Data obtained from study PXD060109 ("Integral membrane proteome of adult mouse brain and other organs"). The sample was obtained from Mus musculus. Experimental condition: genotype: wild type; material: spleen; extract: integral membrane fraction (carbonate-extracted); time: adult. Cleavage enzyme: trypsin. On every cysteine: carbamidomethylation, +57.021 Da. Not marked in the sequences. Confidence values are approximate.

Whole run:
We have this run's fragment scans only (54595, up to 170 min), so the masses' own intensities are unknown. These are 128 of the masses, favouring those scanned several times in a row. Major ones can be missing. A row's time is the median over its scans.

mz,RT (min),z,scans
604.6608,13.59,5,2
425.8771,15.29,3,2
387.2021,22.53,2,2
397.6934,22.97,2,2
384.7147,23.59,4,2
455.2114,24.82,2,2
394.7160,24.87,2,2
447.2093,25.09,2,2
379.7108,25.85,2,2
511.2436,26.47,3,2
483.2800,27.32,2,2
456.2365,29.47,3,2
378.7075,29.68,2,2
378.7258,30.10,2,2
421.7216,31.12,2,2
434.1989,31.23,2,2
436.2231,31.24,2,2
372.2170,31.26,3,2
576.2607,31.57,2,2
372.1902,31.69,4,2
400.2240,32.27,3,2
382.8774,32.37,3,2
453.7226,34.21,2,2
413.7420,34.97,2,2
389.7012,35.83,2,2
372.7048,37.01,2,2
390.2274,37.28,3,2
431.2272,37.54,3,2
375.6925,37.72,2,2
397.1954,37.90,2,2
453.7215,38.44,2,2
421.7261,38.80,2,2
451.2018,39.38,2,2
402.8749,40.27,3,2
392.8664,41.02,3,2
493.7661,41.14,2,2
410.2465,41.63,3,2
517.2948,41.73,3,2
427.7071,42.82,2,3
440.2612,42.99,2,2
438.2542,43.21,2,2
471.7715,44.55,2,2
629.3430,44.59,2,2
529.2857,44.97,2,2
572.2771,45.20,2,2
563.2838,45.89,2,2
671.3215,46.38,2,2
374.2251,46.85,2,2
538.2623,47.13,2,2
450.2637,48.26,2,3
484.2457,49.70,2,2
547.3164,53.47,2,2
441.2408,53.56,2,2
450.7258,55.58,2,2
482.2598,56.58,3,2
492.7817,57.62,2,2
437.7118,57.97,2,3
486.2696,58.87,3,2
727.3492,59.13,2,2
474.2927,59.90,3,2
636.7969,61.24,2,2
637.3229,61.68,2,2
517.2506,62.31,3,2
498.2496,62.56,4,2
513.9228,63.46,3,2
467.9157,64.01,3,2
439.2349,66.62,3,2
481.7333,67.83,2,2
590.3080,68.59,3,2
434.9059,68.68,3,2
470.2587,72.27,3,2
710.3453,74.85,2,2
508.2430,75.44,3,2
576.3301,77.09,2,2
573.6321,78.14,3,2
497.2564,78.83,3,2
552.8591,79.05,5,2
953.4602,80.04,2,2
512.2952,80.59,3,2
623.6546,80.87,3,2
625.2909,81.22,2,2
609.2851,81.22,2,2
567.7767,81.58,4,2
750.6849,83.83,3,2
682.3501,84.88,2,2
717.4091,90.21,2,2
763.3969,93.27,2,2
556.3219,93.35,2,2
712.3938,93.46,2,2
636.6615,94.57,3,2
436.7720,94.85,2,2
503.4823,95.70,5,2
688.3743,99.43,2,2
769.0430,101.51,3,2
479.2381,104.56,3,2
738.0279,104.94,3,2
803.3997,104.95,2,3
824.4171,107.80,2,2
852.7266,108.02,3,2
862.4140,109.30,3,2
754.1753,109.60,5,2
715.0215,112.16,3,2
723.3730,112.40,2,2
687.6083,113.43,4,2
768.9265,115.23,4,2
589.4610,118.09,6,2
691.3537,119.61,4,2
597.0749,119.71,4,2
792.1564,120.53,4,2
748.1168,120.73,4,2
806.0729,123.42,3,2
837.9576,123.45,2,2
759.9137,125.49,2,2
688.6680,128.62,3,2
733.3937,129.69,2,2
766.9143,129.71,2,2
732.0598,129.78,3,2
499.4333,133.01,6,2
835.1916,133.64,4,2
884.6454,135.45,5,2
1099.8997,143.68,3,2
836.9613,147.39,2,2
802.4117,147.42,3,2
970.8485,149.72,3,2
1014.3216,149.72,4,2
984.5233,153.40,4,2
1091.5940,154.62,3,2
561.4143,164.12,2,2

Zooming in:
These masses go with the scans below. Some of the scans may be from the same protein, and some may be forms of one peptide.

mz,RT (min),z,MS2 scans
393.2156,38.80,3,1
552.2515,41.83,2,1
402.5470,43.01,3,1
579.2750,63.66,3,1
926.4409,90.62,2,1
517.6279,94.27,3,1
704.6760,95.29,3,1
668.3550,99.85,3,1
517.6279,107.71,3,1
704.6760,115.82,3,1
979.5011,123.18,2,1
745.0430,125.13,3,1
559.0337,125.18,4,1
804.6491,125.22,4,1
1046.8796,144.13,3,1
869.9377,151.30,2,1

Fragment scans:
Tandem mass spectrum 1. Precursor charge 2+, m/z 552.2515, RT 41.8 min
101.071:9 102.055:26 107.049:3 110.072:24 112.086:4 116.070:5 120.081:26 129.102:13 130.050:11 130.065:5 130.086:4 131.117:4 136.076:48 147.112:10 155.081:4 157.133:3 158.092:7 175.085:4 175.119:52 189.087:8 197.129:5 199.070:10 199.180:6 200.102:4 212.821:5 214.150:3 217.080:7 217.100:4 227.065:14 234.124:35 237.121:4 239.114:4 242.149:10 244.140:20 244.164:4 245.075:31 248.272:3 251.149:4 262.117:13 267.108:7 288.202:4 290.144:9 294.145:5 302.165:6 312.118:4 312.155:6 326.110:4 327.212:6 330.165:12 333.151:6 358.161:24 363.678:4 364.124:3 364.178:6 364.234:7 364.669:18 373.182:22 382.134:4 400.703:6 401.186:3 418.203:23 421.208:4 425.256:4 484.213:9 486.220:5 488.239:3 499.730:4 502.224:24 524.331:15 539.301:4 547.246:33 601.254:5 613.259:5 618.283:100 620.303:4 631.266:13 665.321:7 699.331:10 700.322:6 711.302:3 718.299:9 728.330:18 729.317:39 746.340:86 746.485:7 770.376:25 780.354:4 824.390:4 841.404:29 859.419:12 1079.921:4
Fragment ions: y5 618.28 | y6 746.34 | y1 175.12 | y6-NH3 729.32 | y4 547.25 | b2 245.08 | y7-H2O 841.40 | Imm-E 102.06 | b3 358.16 | y3 418.20 | y6-H2O++ 364.67 | y6-H2O 728.33 | b2-H2O 227.07 | y7 859.42 | a3 330.17 | internal-IQ 242.15 | Imm-Q 101.07 | y2 290.14 | a2 217.08 | y1-NH3 158.09 | y5-NH3 601.25 | b4 486.22 | y7-H2O++ 421.21 | internal-QA 200.10 | Imm-R-NH3 112.09
Peptide call: [Formyl]-SEIQAEQDR (probable, 85%) / S[Formyl]EIQAEQDR (unlikely, 5%)
Protein: MICOS complex subunit Mic60 (Immt, Q8CAQ8)

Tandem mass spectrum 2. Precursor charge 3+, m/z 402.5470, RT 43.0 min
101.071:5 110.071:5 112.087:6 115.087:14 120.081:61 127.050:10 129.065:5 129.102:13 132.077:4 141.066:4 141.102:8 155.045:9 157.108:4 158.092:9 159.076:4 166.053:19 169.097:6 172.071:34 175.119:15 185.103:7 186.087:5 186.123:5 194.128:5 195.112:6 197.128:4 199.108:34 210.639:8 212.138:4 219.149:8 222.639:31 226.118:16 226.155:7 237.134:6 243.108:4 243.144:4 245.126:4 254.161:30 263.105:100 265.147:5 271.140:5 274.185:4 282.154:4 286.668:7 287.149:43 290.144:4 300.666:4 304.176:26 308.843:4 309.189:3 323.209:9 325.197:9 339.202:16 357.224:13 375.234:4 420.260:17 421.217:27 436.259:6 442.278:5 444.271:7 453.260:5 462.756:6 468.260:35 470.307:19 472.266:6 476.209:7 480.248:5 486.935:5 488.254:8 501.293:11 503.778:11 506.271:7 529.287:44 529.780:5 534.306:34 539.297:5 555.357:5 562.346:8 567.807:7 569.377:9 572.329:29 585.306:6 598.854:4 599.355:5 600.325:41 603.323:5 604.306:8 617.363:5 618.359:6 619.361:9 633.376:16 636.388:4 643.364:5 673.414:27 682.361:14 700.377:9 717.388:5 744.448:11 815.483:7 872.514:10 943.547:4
Fragment ions: Imm-F 120.08 | y1 175.12 | y1-NH3 158.09 | a2 219.15 | y5 604.31 | y4 476.21 | Imm-R-NH3 112.09 | b5-NH3 585.31 | Imm-Q 101.07 | y6 717.39 | y9++ 529.78 | y8++ 480.25 | y1-H2O 157.11 | y2 290.14
Peptide call: FVNQLKGES[Formyl]R (possible, 40%) / anything else (possible, 60%)
Protein: MICOS complex subunit Mic60 (Immt, Q8CAQ8), if the peptide is right

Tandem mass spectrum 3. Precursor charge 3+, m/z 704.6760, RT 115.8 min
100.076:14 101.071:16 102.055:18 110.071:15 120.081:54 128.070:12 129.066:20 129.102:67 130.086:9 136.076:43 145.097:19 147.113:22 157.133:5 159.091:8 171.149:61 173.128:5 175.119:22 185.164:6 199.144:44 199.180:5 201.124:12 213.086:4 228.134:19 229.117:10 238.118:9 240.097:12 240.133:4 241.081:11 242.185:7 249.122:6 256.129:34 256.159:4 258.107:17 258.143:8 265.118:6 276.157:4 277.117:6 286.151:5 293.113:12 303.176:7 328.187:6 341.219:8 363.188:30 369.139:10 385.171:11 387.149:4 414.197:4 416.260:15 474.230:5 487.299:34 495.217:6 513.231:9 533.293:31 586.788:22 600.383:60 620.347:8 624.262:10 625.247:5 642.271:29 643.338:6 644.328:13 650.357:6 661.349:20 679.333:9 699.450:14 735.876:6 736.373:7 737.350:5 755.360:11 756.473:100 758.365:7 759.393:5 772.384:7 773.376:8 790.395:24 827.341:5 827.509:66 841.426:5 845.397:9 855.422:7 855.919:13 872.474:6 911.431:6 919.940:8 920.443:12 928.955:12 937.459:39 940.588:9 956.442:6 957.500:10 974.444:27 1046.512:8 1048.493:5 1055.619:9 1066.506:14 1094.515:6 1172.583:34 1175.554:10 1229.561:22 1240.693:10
Fragment ions: y1-H2O 129.10 | Imm-F 120.08 | Imm-Y 136.08 | y8 937.46 | b2 256.13 | y5 533.29 | y3 363.19 | b5 642.27 | b16-H2O++ 974.44 | y7 790.40 | y10 1229.56 | y1 147.11 | y6 661.35 | a2 228.13 | Imm-E 102.06 | internal-QE 258.11 | Imm-Q 101.07 | a1 100.08 | y9 1066.51 | y14-NH3++ 855.92 | y6-NH3 644.33 | internal-LS 201.12 | internal-YE 293.11 | internal-QE-H2O 240.10 | b1 128.07 | y15++ 928.96 | y8-NH3 920.44 | b6 755.36 | b3 385.17 | b9 1175.55 | b5-H2O 624.26 | internal-EQE-H2O 369.14 | b4 513.23 | y11++ 679.33 | y1-NH3 130.09 | b2-H2O 238.12 | b8 1046.51 | y2-H2O 258.14 | y15-H2O++ 919.94 | y7-NH3 773.38 | y12++ M+1 736.37 | y14-H2O++ 855.42 | internal-LK 242.19 | y7-H2O 772.38 | internal-EF 277.12 | internal-EF-CO 249.12 | y12++ 735.88 | internal-YE-CO 265.12 | b4-H2O 495.22 | y6-H2O 643.34 | b6-H2O 737.35 | b5-NH3 625.25 | internal-LS-CO 173.13 | y9-H2O 1048.49 | y2 276.16 | internal-EQE 387.15
Peptide call: [Formyl]-VQEQELKYEFEQGLSEK (probable, 85%) / anything else (unlikely, 15%)
Protein: MICOS complex subunit Mic60 (Immt, Q8CAQ8)

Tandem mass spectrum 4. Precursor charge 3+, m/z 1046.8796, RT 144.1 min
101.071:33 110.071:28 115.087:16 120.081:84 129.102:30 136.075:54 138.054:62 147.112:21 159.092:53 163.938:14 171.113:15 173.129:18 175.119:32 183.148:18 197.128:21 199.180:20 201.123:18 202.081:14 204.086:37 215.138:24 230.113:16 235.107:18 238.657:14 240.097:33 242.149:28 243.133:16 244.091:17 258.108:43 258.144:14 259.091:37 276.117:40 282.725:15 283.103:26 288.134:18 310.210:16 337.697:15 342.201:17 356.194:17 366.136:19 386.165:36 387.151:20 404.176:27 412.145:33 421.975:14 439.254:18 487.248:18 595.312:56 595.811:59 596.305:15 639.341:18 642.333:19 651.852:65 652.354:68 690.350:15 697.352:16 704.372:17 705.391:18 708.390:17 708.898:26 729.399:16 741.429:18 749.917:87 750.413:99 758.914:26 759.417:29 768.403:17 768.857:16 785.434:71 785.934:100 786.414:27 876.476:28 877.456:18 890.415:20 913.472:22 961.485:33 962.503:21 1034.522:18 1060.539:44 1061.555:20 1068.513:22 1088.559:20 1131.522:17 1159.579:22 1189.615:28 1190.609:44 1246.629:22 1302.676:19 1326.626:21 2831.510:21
Fragment ions: b14-NH3++ 785.93 | b13-NH3++ 750.41 | b13-H2O++ 749.92 | b14-H2O++ 785.43 | b11++ M+1 652.35 | b11++ 651.85 | b10++ M+1 595.81 | b10++ 595.31 | Imm-Y 136.08 | y10 1060.54 | y2-H2O 258.11 | y2 276.12 | y2-NH3 259.09 | y3-H2O 386.17 | b8 961.49 | Imm-Q 101.07 | b13++ M+1 759.42 | b10 1189.62 | y3 404.18 | b13++ 758.91 | b12++ M+1 708.90 | y11 1159.58 | y3-NH3 387.15 | y8 890.42 | b11 1302.68 | internal-ETKQ 487.25 | b12++ 708.39 | internal-IVE 342.20 | internal-ASA 230.11 | internal-SAV 258.14
Peptide call: M[Oxidation]TLETKQIVEILTAYASAVGIGTTQVQQE (probable, 90%)
Protein: MICOS complex subunit Mic60 (Immt, Q8CAQ8)

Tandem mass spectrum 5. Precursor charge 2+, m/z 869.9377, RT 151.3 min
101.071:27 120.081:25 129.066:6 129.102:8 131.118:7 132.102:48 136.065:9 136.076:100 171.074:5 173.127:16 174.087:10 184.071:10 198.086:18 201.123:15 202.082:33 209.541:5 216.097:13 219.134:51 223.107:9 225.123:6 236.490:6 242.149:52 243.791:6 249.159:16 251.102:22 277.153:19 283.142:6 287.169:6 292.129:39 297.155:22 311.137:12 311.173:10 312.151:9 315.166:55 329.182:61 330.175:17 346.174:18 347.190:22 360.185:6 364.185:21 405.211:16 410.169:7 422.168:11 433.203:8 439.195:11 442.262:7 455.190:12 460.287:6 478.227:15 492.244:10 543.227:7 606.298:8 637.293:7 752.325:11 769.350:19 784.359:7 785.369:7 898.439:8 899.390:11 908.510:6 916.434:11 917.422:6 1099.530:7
Fragment ions: Imm-Y 136.08 | y3-H2O 329.18 | b3 315.17 | internal-LQ 242.15 | y2 219.13 | y1 132.10 | internal-YQ 292.13 | b2 202.08 | Imm-Q 101.07 | Imm-F 120.08 | y3 347.19 | b3-H2O 297.16 | internal-SY 251.10 | internal-SLY 364.19 | b6 769.35 | internal-LY 277.15 | internal-SLY-H2O 346.17 | internal-QS-H2O 198.09 | internal-LY-CO 249.16 | internal-LYQ 405.21 | b4 478.23 | y2-H2O 201.12 | internal-QS 216.10 | internal-YF 311.14 | internal-YQY 455.19 | b6-NH3 752.33 | internal-QYF 439.20 | b7-NH3 899.39 | internal-SLYQ 492.24 | b2-H2O 184.07 | a2 174.09 | internal-SY-CO 223.11 | y4-H2O 442.26 | internal-YF-CO 283.14 | a3 287.17
Peptide call: NSLYQYFLSYLQSL (confident, 99%)
Protein: MICOS complex subunit Mic60 (Immt, Q8CAQ8)

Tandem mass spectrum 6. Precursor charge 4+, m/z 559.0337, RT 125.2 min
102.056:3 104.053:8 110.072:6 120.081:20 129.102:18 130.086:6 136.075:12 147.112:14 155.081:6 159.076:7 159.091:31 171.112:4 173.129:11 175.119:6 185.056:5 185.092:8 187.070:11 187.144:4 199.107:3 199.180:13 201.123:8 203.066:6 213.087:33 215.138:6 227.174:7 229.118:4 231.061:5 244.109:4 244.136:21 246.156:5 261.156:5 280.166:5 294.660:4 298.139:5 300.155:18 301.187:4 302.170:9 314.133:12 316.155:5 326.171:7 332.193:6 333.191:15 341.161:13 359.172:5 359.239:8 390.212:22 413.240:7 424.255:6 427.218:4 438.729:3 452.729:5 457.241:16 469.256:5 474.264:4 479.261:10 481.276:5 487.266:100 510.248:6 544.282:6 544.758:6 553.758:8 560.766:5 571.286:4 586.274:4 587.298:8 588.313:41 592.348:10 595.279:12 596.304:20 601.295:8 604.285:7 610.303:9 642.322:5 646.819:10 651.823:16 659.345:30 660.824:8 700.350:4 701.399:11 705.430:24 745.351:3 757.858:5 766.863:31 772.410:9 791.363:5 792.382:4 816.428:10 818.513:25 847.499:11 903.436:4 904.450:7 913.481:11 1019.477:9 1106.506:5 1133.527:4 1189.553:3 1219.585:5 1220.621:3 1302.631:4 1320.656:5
Fragment ions: y4 487.27 | y5 588.31 | internal-PD 213.09 | b13++ 766.86 | Imm-W 159.09 | y3 390.21 | y4++ 244.14 | Imm-F 120.08 | y1-H2O 129.10 | b11-H2O++ 651.82 | y8++ 457.24 | y2 333.19 | y1 147.11 | internal-PGW 341.16 | internal-TPD 314.13 | internal-SI-CO 173.13 | y8 913.48 | y6 701.40 | y7 816.43 | internal-SIT 302.17 | b10++ 610.30 | b8 1019.48 | internal-PD-CO 185.09 | internal-SI 201.12 | b11++ 660.82 | b10-H2O++ 601.30 | b9++ 553.76 | b7 904.45 | internal-PDI 326.17 | internal-PG 155.08 | a2 203.07 | internal-IT 215.14 | b9-H2O++ 544.76 | y1-NH3 130.09 | b10 1219.59 | b6 791.36 | b2 231.06 | b9 1106.51 | y4-H2O 469.26 | b13-H2O++ 757.86 | b7++ 452.73 | internal-TP-CO 171.11 | internal-LD 229.12 | y5++ 294.66 | internal-GW 244.11 | y5-NH3 571.29 | b11-H2O 1302.63 | internal-IT-CO 187.14 | internal-ITPD 427.22 | b12-H2O++ 700.35 | internal-TP 199.11 | Imm-E 102.06
Peptide call: DDFRKELDSITPDITPGWK (confident, 99%)
Protein: MICOS complex subunit Mic60 (Immt, Q8CAQ8)

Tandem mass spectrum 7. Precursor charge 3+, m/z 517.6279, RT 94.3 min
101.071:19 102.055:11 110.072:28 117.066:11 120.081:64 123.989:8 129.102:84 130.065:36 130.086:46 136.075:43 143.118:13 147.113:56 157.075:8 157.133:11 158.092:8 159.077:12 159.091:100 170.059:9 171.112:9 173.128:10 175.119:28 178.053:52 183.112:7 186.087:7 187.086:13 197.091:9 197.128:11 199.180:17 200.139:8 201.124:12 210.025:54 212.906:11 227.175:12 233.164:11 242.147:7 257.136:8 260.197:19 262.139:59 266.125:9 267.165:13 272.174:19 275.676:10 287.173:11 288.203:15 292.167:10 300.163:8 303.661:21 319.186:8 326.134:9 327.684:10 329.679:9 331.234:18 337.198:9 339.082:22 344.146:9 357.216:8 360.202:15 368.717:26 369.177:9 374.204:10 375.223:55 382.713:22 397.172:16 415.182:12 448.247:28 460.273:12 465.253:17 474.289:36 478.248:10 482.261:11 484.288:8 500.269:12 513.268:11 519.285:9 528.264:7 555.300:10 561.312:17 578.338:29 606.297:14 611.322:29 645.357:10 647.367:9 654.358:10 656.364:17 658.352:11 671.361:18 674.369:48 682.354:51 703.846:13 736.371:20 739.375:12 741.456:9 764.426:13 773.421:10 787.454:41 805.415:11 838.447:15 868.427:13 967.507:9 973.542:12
Fragment ions: Imm-W 159.09 | y1-H2O 129.10 | y1 147.11 | y6 674.37 | y1-NH3 130.09 | y7 787.45 | b5 578.34 | Imm-H 110.07 | b6++ 382.71 | y2 260.20 | Imm-Q 101.07 | y3 331.23 | b5-NH3 561.31 | b4 465.25 | y6-H2O 656.36 | b6 764.43 | y8 973.54 | internal-S[Formyl]VEA 415.18 | y4 460.27 | Imm-E 102.06 | b6-NH3++ 374.20 | internal-S[Formyl]VE 344.15 | b3 337.20 | internal-S[Formyl]VE-H2O 326.13 | b3-H2O 319.19 | b2 200.14 | b2-NH3 183.11
Peptide call: KAHQLWLS[Formyl]VEALK (probable, 85%) / anything else (unlikely, 15%)
Protein: MICOS complex subunit Mic60 (Immt, Q8CAQ8)

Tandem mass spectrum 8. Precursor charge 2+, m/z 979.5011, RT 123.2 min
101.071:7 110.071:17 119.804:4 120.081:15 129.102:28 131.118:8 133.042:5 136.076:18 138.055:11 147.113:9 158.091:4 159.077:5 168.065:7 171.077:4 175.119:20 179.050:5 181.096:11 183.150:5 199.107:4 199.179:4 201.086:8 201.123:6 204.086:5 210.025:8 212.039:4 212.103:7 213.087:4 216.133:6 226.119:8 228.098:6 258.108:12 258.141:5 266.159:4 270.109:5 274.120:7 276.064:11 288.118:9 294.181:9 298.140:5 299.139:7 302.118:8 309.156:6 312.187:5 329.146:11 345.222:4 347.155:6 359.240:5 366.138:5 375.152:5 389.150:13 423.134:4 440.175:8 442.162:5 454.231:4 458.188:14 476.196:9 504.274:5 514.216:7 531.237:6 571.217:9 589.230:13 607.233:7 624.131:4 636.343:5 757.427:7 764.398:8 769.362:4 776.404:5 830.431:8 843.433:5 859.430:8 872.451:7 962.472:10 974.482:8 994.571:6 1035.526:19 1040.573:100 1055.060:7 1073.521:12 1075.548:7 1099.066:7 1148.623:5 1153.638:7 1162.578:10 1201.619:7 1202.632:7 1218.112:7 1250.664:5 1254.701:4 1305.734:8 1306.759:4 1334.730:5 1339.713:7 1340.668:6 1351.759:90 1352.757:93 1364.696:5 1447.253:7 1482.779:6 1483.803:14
Fragment ions: y10 1040.57 | y13 M+1 1352.76 | y13 1351.76 | y1 175.12 | b5-H2O 458.19 | b6-H2O 589.23 | b3-H2O 258.11 | b4-H2O 329.15 | b5 476.20 | internal-SAE 288.12 | y8 830.43 | b6 607.23 | y11 1153.64 | y14 1482.78 | b4 347.16 | internal-SAE-H2O 270.11 | internal-SSAE 375.15 | y3 359.24 | y13-NH3 1334.73 | y12 1254.70 | internal-PLGS[Formyl]A 454.23 | b2-H2O 171.08 | y1-NH3 158.09
Peptide call: TSSAEMPTIPLGS[Formyl]AVEAIR (likely, 80%) / anything else (unlikely, 20%)
Protein: MICOS complex subunit Mic60 (Immt, Q8CAQ8), if the peptide is right

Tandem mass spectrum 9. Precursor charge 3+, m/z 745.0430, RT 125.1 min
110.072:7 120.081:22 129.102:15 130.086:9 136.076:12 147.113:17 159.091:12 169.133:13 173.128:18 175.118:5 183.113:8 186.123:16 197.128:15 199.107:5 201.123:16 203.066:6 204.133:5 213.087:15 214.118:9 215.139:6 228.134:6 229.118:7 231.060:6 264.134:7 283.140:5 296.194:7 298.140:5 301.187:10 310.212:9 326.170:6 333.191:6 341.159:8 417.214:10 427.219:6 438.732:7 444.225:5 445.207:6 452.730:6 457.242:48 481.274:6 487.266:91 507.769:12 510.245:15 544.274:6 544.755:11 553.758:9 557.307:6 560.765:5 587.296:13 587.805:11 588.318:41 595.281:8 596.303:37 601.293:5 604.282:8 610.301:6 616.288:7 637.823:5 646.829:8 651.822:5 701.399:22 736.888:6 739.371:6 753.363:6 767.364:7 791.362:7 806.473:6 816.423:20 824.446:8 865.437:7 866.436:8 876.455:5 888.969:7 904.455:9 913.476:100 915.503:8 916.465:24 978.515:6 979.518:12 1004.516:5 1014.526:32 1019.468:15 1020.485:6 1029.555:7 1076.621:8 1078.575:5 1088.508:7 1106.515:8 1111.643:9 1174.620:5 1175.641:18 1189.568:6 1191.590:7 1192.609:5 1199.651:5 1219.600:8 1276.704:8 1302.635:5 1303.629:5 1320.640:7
The same neutral mass as scan 6, in a different charge state and at about the same time. The peaks in common include that scan's y1, y2, y4, y5, y6, y7, y8 and y8++.
Fragment ions: y8 913.48 | y4 487.27 | y8++ 457.24 | y5 588.32 | y9 1014.53 | Imm-F 120.08 | y6 701.40 | y7 816.42 | internal-SI-CO 173.13 | y1 147.11 | internal-SI 201.12 | y1-H2O 129.10 | b8 1019.47 | internal-PD 213.09 | b8++ 510.25 | internal-IT-H2O 197.13 | Imm-W 159.09 | y9++ 507.77 | b9-H2O++ 544.76 | b7 904.46 | y1-NH3 130.09 | b9++ 553.76 | internal-SI-H2O 183.11 | b9 1106.52 | internal-PGW 341.16 | b10 1219.60 | b6 791.36 | internal-LD 229.12 | b11 1320.64 | b9-H2O 1088.51 | b2 231.06 | b10++ 610.30 | internal-IT 215.14 | a2 203.07 | b7++ 452.73 | internal-ITPD 427.22 | y2 333.19 | internal-PDI 326.17 | parent-NH3+++ 739.37 | b11-H2O++ 651.82 | b11-NH3 1303.63 | b11-H2O 1302.64 | a7 876.46 | b10-H2O++ 601.29 | internal-TP 199.11
Peptide call: DDFRKELDSITPDITPGWK (confident, 99%)
Protein: MICOS complex subunit Mic60 (Immt, Q8CAQ8)
Probably mixed in: QYGIIPWNAFPGK (2+), giving y2 204.13 | y3 301.19 | y8 916.47 | y9 1029.56 | y11 1199.65

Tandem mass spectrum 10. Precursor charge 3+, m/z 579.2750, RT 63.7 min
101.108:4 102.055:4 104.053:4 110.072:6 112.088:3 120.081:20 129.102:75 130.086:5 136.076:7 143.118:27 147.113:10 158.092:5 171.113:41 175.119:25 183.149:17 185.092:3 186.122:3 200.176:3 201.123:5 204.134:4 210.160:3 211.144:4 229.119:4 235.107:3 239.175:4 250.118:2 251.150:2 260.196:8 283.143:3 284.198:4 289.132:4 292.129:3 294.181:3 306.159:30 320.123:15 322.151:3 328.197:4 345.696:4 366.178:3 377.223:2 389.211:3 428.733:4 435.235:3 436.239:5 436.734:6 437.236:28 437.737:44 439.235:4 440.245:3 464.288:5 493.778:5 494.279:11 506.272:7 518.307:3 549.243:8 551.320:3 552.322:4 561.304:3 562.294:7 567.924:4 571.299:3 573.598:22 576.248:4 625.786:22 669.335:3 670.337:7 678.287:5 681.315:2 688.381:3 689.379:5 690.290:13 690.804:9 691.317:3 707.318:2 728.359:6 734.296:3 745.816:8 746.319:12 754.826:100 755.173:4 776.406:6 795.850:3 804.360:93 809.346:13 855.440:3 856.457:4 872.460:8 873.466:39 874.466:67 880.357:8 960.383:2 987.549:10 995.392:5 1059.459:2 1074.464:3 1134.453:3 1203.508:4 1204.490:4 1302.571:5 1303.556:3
Fragment ions: y12++ 754.83 | y13++ 804.36 | y2 306.16 | y1 175.12 | y10++ 625.79 | parent-NH3+++ 573.60 | y12-NH3++ 746.32 | y7 880.36 | y4 549.24 | y12-H2O++ 745.82 | y1-NH3 158.09 | y8 995.39 | y5 678.29 | Imm-E 102.06 | b2-NH3 211.14 | a1 101.11 | y2-NH3 289.13 | b7++ 428.73 | y9++ 576.25 | Imm-M 104.05 | b7 856.46 | y13-NH3++ 795.85 | Imm-R-NH3 112.09 | y9-NH3 1134.45 | b2-H2O 210.16 | a2 200.18 | b12-NH3++ 707.32
Peptide call: KVEEVRDAMENEMR (confident, 99%)
Protein: MICOS complex subunit Mic60 (Immt, Q8CAQ8)
Probably mixed in: AVIPSHLAYGK (2+), giving y1 147.11 | b2 171.11 | y2 204.13 | b3 284.20 | y5 551.32 | y6 688.38 | y8 872.46

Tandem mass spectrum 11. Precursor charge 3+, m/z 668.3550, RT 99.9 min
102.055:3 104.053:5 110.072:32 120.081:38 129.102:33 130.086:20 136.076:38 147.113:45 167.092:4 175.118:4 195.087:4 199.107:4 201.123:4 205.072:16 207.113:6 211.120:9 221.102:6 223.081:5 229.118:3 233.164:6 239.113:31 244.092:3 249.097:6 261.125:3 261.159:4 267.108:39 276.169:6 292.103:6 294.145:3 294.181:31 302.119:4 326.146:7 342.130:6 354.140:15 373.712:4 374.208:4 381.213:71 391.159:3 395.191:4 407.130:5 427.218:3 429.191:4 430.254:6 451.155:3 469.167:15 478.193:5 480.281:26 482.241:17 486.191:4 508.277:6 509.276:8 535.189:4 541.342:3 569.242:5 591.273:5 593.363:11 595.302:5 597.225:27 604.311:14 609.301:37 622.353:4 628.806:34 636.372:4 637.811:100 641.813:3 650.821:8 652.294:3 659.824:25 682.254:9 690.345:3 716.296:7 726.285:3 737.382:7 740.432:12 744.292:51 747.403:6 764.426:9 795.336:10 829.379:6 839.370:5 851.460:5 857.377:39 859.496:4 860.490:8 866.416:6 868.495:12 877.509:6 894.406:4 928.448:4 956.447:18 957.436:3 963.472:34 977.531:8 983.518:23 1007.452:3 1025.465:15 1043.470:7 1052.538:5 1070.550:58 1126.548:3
Fragment ions: y1 147.11 | Imm-Y 136.08 | Imm-F 120.08 | y8 963.47 | y1-H2O 129.10 | y2 294.18 | y1-NH3 130.09 | y8++ 482.24 | b7 764.43 | y4 509.28 | b8-NH3 860.49 | y6 737.38 | b8-H2O++ 430.25 | internal-PED 342.13 | b7-NH3 747.40 | internal-PPAEL 508.28 | y7 866.42 | b8 877.51 | y2-H2O 276.17 | internal-PPAE 395.19 | y5 622.35 | b8-H2O 859.50 | b7-H2O++ 373.71 | b7-NH3++ 374.21 | y9 1126.55 | Imm-E 102.06
Peptide call: QLKPPAELYPEDINTFK (confident, 99%)
Protein: MICOS complex subunit Mic60 (Immt, Q8CAQ8)

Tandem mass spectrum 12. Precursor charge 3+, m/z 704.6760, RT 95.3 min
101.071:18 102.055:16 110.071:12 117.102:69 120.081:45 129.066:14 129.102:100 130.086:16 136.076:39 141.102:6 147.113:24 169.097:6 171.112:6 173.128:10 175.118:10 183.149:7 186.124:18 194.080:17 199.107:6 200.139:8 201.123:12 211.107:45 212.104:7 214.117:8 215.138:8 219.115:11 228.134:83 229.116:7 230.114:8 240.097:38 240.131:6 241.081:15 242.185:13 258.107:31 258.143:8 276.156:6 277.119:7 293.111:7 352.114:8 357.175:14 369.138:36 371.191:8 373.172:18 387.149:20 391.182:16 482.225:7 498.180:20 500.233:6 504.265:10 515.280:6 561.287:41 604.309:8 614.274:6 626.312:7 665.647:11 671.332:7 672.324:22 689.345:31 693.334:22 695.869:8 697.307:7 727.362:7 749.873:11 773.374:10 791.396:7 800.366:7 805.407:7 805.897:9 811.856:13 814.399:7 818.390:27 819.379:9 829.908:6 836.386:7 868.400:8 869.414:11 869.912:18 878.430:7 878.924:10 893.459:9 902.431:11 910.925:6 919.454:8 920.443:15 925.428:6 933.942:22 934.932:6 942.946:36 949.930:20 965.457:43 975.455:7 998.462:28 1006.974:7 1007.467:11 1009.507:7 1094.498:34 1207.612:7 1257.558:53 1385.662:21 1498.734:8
Fragment ions: y1-H2O 129.10 | b2 228.13 | y10 1257.56 | b2-NH3 211.11 | Imm-F 120.08 | y8 965.46 | y5 561.29 | Imm-Y 136.08 | internal-QE-H2O 240.10 | internal-EQE-H2O 369.14 | y15++ 942.95 | y9 1094.50 | internal-QE 258.11 | y6 689.35 | y16-NH3++ 998.46 | y7 818.39 | y1 147.11 | y11++ 693.33 | y6-NH3 672.32 | y15-H2O++ 933.94 | y11 1385.66 | internal-EQE 387.15 | Imm-Q 101.07 | y3-H2O 373.17 | y14-NH3++ 869.91 | Imm-E 102.06 | y3 391.18 | y1-NH3 130.09 | b3 357.18 | internal-LK 242.19 | internal-LS[Formyl]-CO 201.12 | y12++ 749.87 | y14-H2O++ 869.41 | y16++ M+1 1007.47 | y4 504.27 | y12 1498.73 | internal-QEL 371.19 | internal-QE-CO 230.11 | y2-H2O 258.14 | a2 200.14 | b6 727.36 | y16++ 1006.97 | internal-YE 293.11 | internal-EF 277.12 | y14++ 878.43 | y13++ 814.40 | y6-H2O 671.33 | internal-LS[Formyl] 229.12 | y2 276.16 | internal-EQEL 500.23 | internal-GL 171.11 | b5 614.27
Peptide call: VQEQELKYEFEQGLS[Formyl]EK (probable, 90%)
Protein: MICOS complex subunit Mic60 (Immt, Q8CAQ8)

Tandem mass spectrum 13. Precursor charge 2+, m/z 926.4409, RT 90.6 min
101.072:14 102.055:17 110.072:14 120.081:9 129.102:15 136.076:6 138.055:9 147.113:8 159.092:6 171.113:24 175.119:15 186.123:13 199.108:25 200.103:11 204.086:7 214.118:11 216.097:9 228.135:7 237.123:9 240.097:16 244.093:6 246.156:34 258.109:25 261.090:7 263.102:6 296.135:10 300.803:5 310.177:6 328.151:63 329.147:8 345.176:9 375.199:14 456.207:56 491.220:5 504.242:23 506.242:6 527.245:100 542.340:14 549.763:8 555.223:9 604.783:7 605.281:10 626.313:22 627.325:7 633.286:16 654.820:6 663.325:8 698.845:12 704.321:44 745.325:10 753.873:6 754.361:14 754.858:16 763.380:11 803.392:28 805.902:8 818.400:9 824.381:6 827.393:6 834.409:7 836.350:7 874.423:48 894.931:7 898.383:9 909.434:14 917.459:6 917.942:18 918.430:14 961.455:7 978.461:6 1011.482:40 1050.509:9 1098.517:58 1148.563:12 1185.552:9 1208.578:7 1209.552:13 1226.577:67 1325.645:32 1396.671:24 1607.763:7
Fragment ions: b5 527.25 | y11 1226.58 | b3 328.15 | y10 1098.52 | b4 456.21 | y8 874.42 | y6 704.32 | y9 1011.48 | y2 246.16 | y12 1325.65 | y7 803.39 | b2 199.11 | internal-EQ 258.11 | y13 1396.67 | a2 171.11 | y4 504.24 | b6 626.31 | parent-NH3++ 917.94 | Imm-E 102.06 | internal-EQ-H2O 240.10 | y5 633.29 | y1 175.12 | Imm-H 110.07 | y3 375.20 | Imm-Q 101.07 | y11-NH3 1209.55 | b11 1148.56 | y13++ 698.85 | internal-QA 200.10 | y11-NH3++ 605.28 | internal-SHA 296.14 | y15-H2O++ 818.40 | internal-QS 216.10 | y12++ 663.33 | y10++ 549.76 | internal-EQA 329.15 | y11-H2O 1208.58 | internal-VQ 228.14 | y11-H2O++ 604.78 | y12-NH3++ 654.82 | y14-H2O++ 753.87 | y15++ 827.39 | b9 978.46 | b8-NH3 824.38 | y9++ 506.24
Peptide call: [Formyl]-GIEQAVQSHAVAEEEAR (probable, 90%)
Protein: MICOS complex subunit Mic60 (Immt, Q8CAQ8)

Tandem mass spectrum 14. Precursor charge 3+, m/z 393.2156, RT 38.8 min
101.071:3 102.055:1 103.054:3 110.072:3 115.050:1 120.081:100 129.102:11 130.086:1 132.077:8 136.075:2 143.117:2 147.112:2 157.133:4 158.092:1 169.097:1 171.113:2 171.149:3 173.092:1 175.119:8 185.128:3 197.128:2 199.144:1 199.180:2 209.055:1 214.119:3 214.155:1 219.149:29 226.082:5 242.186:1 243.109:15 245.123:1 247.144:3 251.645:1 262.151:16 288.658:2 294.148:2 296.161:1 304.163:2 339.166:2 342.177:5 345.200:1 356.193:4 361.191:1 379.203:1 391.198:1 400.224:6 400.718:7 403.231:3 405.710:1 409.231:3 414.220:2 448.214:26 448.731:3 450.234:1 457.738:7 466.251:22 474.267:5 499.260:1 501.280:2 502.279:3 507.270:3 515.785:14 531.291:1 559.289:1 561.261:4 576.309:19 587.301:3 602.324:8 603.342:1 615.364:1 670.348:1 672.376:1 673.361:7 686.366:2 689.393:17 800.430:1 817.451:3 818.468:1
Fragment ions: Imm-F 120.08 | a2 219.15 | y4 448.21 | y8++ 466.25 | y5 576.31 | y6 689.39 | y2 262.15 | internal-NQ 243.11 | y9++ 515.79 | y1 175.12 | b5 602.32 | y7-NH3++ 400.72 | y8-NH3++ 457.74 | y7-H2O++ 400.22 | internal-VNQ 342.18 | internal-NQL 356.19 | y7 817.45 | Imm-Q 101.07 | b2 247.14 | y7++ 409.23 | y9-NH3++ 507.27 | internal-VN 214.12 | y5++ 288.66 | b8-NH3++ 450.23 | y7-NH3 800.43 | b3 361.19 | internal-LK 242.19 | Imm-E 102.06 | y6++ 345.20 | y1-NH3 158.09 | y2-NH3 245.12
Peptide call: FVNQLKGESR (confident, 99%)
Protein: MICOS complex subunit Mic60 (Immt, Q8CAQ8)

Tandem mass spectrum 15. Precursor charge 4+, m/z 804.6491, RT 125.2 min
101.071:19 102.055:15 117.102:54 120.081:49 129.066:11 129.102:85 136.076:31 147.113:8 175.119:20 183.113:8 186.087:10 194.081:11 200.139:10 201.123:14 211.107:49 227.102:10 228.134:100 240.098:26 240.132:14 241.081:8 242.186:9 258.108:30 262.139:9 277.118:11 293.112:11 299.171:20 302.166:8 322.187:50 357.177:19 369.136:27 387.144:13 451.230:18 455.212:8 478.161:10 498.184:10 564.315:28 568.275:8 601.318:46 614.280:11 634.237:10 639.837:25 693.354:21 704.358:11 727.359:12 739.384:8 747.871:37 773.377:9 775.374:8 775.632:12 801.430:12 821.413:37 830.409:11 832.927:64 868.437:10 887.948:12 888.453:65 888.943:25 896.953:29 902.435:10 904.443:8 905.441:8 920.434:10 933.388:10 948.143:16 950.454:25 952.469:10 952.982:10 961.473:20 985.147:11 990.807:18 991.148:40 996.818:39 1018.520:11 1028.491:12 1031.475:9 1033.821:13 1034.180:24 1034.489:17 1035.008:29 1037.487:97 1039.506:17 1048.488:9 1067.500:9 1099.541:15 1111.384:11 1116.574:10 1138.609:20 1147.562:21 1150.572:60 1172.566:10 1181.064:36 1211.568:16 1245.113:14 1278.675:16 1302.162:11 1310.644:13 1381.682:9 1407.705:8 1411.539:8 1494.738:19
Relative to scan 12, this peptide measures about 1103.56 Da heavier. The peaks in common include scan 12's b2, b3, b5 and b6. Shifted by that mass, divided by the ion's charge: scan 12's y3 to 1494.74 (y12 here), y11++ to 1245.11 (y20++ here).
Fragment ions: b2 228.13 | y8 1037.49 | y14++ 832.93 | y9 1150.57 | y2 322.19 | Imm-F 120.08 | b2-NH3 211.11 | y24+++ 996.82 | y12++ 747.87 | y6 821.41 | y19++ 1181.06 | Imm-Y 136.08 | internal-QE 258.11 | y17++ 1035.01 | y15++ 896.95 | y4 564.32 | internal-QE-H2O 240.10 | y7 950.45 | y10++ 639.84 | y5 693.35 | b9 1147.56 | y16++ 961.47 | internal-QGL 299.17 | y1 175.12 | Imm-Q 101.07 | y12 1494.74 | b3 357.18 | y3 451.23 | y25+++ 1039.51 | y10 1278.68 | y18++ 1099.54 | Imm-E 102.06 | y20++ 1245.11 | internal-LS 201.12 | y15-H2O++ 887.95 | b6 727.36 | b8 1018.52 | b5 614.28 | internal-YE 293.11 | internal-EF 277.12 | y20+++ 830.41 | y11++ 704.36 | internal-QG 186.09 | y16-H2O++ 952.47 | a2 200.14 | internal-LK 242.19 | internal-KYEF 568.28 | internal-LS-H2O 183.11 | y11 1407.71
Peptide call: VQEQELKYEFEQGLSEKLSEQELEFR (confident, 99%)
Protein: MICOS complex subunit Mic60 (Immt, Q8CAQ8)
Probably mixed in: GM[Oxidation]SADPEEYDLADLSSLPEIDK (3+), giving y1 147.11 | y2 262.14 | b5 478.16 | y5 601.32 | y7 801.43 | b10 1111.38 | y10 1116.57

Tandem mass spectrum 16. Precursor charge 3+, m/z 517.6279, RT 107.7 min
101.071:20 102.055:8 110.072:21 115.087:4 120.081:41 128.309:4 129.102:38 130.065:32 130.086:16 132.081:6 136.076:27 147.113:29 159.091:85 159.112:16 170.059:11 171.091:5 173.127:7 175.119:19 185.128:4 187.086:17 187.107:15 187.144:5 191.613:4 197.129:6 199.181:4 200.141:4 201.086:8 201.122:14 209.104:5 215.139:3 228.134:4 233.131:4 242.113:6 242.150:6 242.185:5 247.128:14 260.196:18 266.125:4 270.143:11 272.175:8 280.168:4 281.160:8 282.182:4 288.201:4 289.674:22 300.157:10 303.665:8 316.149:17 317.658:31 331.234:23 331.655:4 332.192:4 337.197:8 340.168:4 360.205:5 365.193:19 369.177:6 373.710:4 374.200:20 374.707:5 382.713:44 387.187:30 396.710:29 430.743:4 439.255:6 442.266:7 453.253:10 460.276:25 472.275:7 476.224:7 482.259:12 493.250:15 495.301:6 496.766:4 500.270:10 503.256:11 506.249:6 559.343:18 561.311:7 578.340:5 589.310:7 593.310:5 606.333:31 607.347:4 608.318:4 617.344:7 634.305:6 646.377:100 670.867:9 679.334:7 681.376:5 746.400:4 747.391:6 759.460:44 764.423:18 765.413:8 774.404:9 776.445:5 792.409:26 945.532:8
The same precursor as scan 7, but 13 min later. A modification may sit on another residue here, which would move the fragments between the two sites. Shared peaks include that scan's y1, y2, y3 and y4.
Fragment ions: y6 646.38 | Imm-W 159.09 | y7 759.46 | a1 129.10 | b5 606.33 | internal-SVEA 387.19 | y1 147.11 | b6++ 396.71 | b6 792.41 | y4 460.28 | y3 331.23 | Imm-H 110.07 | Imm-Q 101.07 | b3 365.19 | y5 559.34 | a6 764.42 | y2 260.20 | internal-SVE 316.15 | y1-NH3 130.09 | internal-SV-CO 159.11 | b4 493.25 | internal-SV 187.11 | b4++ 247.13 | internal-LS 201.12 | b7++ 453.25 | internal-VEA 300.16 | b6-H2O 774.40 | y8 945.53 | Imm-E 102.06 | a3 337.20 | internal-EA 201.09 | b4-NH3 476.22 | b5-NH3 589.31 | y4-H2O 442.27 | internal-LS-CO 173.13 | internal-QL 242.15 | a5 578.34 | y2-H2O 242.19 | internal-AH 209.10 | b8++ 496.77 | b2 228.13 | internal-HQ 266.13 | internal-AL 185.13 | a2 200.14
Peptide call: [Formyl]-KAHQLWLSVEALK (possible, 55%) / K[Formyl]AHQLWLSVEALK (unlikely, 30%) / anything else (unlikely, 15%)
Protein: MICOS complex subunit Mic60 (Immt, Q8CAQ8)

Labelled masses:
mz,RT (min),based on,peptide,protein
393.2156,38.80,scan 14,FVNQLKGESR,Immt
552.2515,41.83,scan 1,[Formyl]-SEIQAEQDR (site uncertain),Immt
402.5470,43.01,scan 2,FVNQLKGES[Formyl]R (only a guess),"Immt, if the peptide is right"
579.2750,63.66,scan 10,KVEEVRDAMENEMR,Immt
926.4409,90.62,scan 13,[Formyl]-GIEQAVQSHAVAEEEAR,Immt
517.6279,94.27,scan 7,KAHQLWLS[Formyl]VEALK,Immt
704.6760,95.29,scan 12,VQEQELKYEFEQGLS[Formyl]EK,Immt
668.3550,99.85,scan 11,QLKPPAELYPEDINTFK,Immt
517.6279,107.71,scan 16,[Formyl]-KAHQLWLSVEALK (site uncertain),Immt
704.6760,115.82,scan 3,[Formyl]-VQEQELKYEFEQGLSEK,Immt
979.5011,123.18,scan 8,TSSAEMPTIPLGS[Formyl]AVEAIR (uncertain),"Immt, if the peptide is right"
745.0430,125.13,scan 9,DDFRKELDSITPDITPGWK,Immt
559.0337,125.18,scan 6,DDFRKELDSITPDITPGWK,Immt
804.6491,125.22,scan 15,VQEQELKYEFEQGLSEKLSEQELEFR,Immt
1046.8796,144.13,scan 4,M[Oxidation]TLETKQIVEILTAYASAVGIGTTQVQQE,Immt
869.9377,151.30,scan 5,NSLYQYFLSYLQSL,Immt

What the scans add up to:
- Scans 1, 3, 4, 5, 6, 7, 9, 10, 11, 12, 13, 14, 15 and 16: 11 peptides of MICOS complex subunit Mic60 (Immt, Q8CAQ8). These scans cover residues 366-384, 457-479, 499-524, 547-576, 652-665, 672-688, 708-717 and 729-757 of its 757 residues. Scans 2 and 8 may belong here too.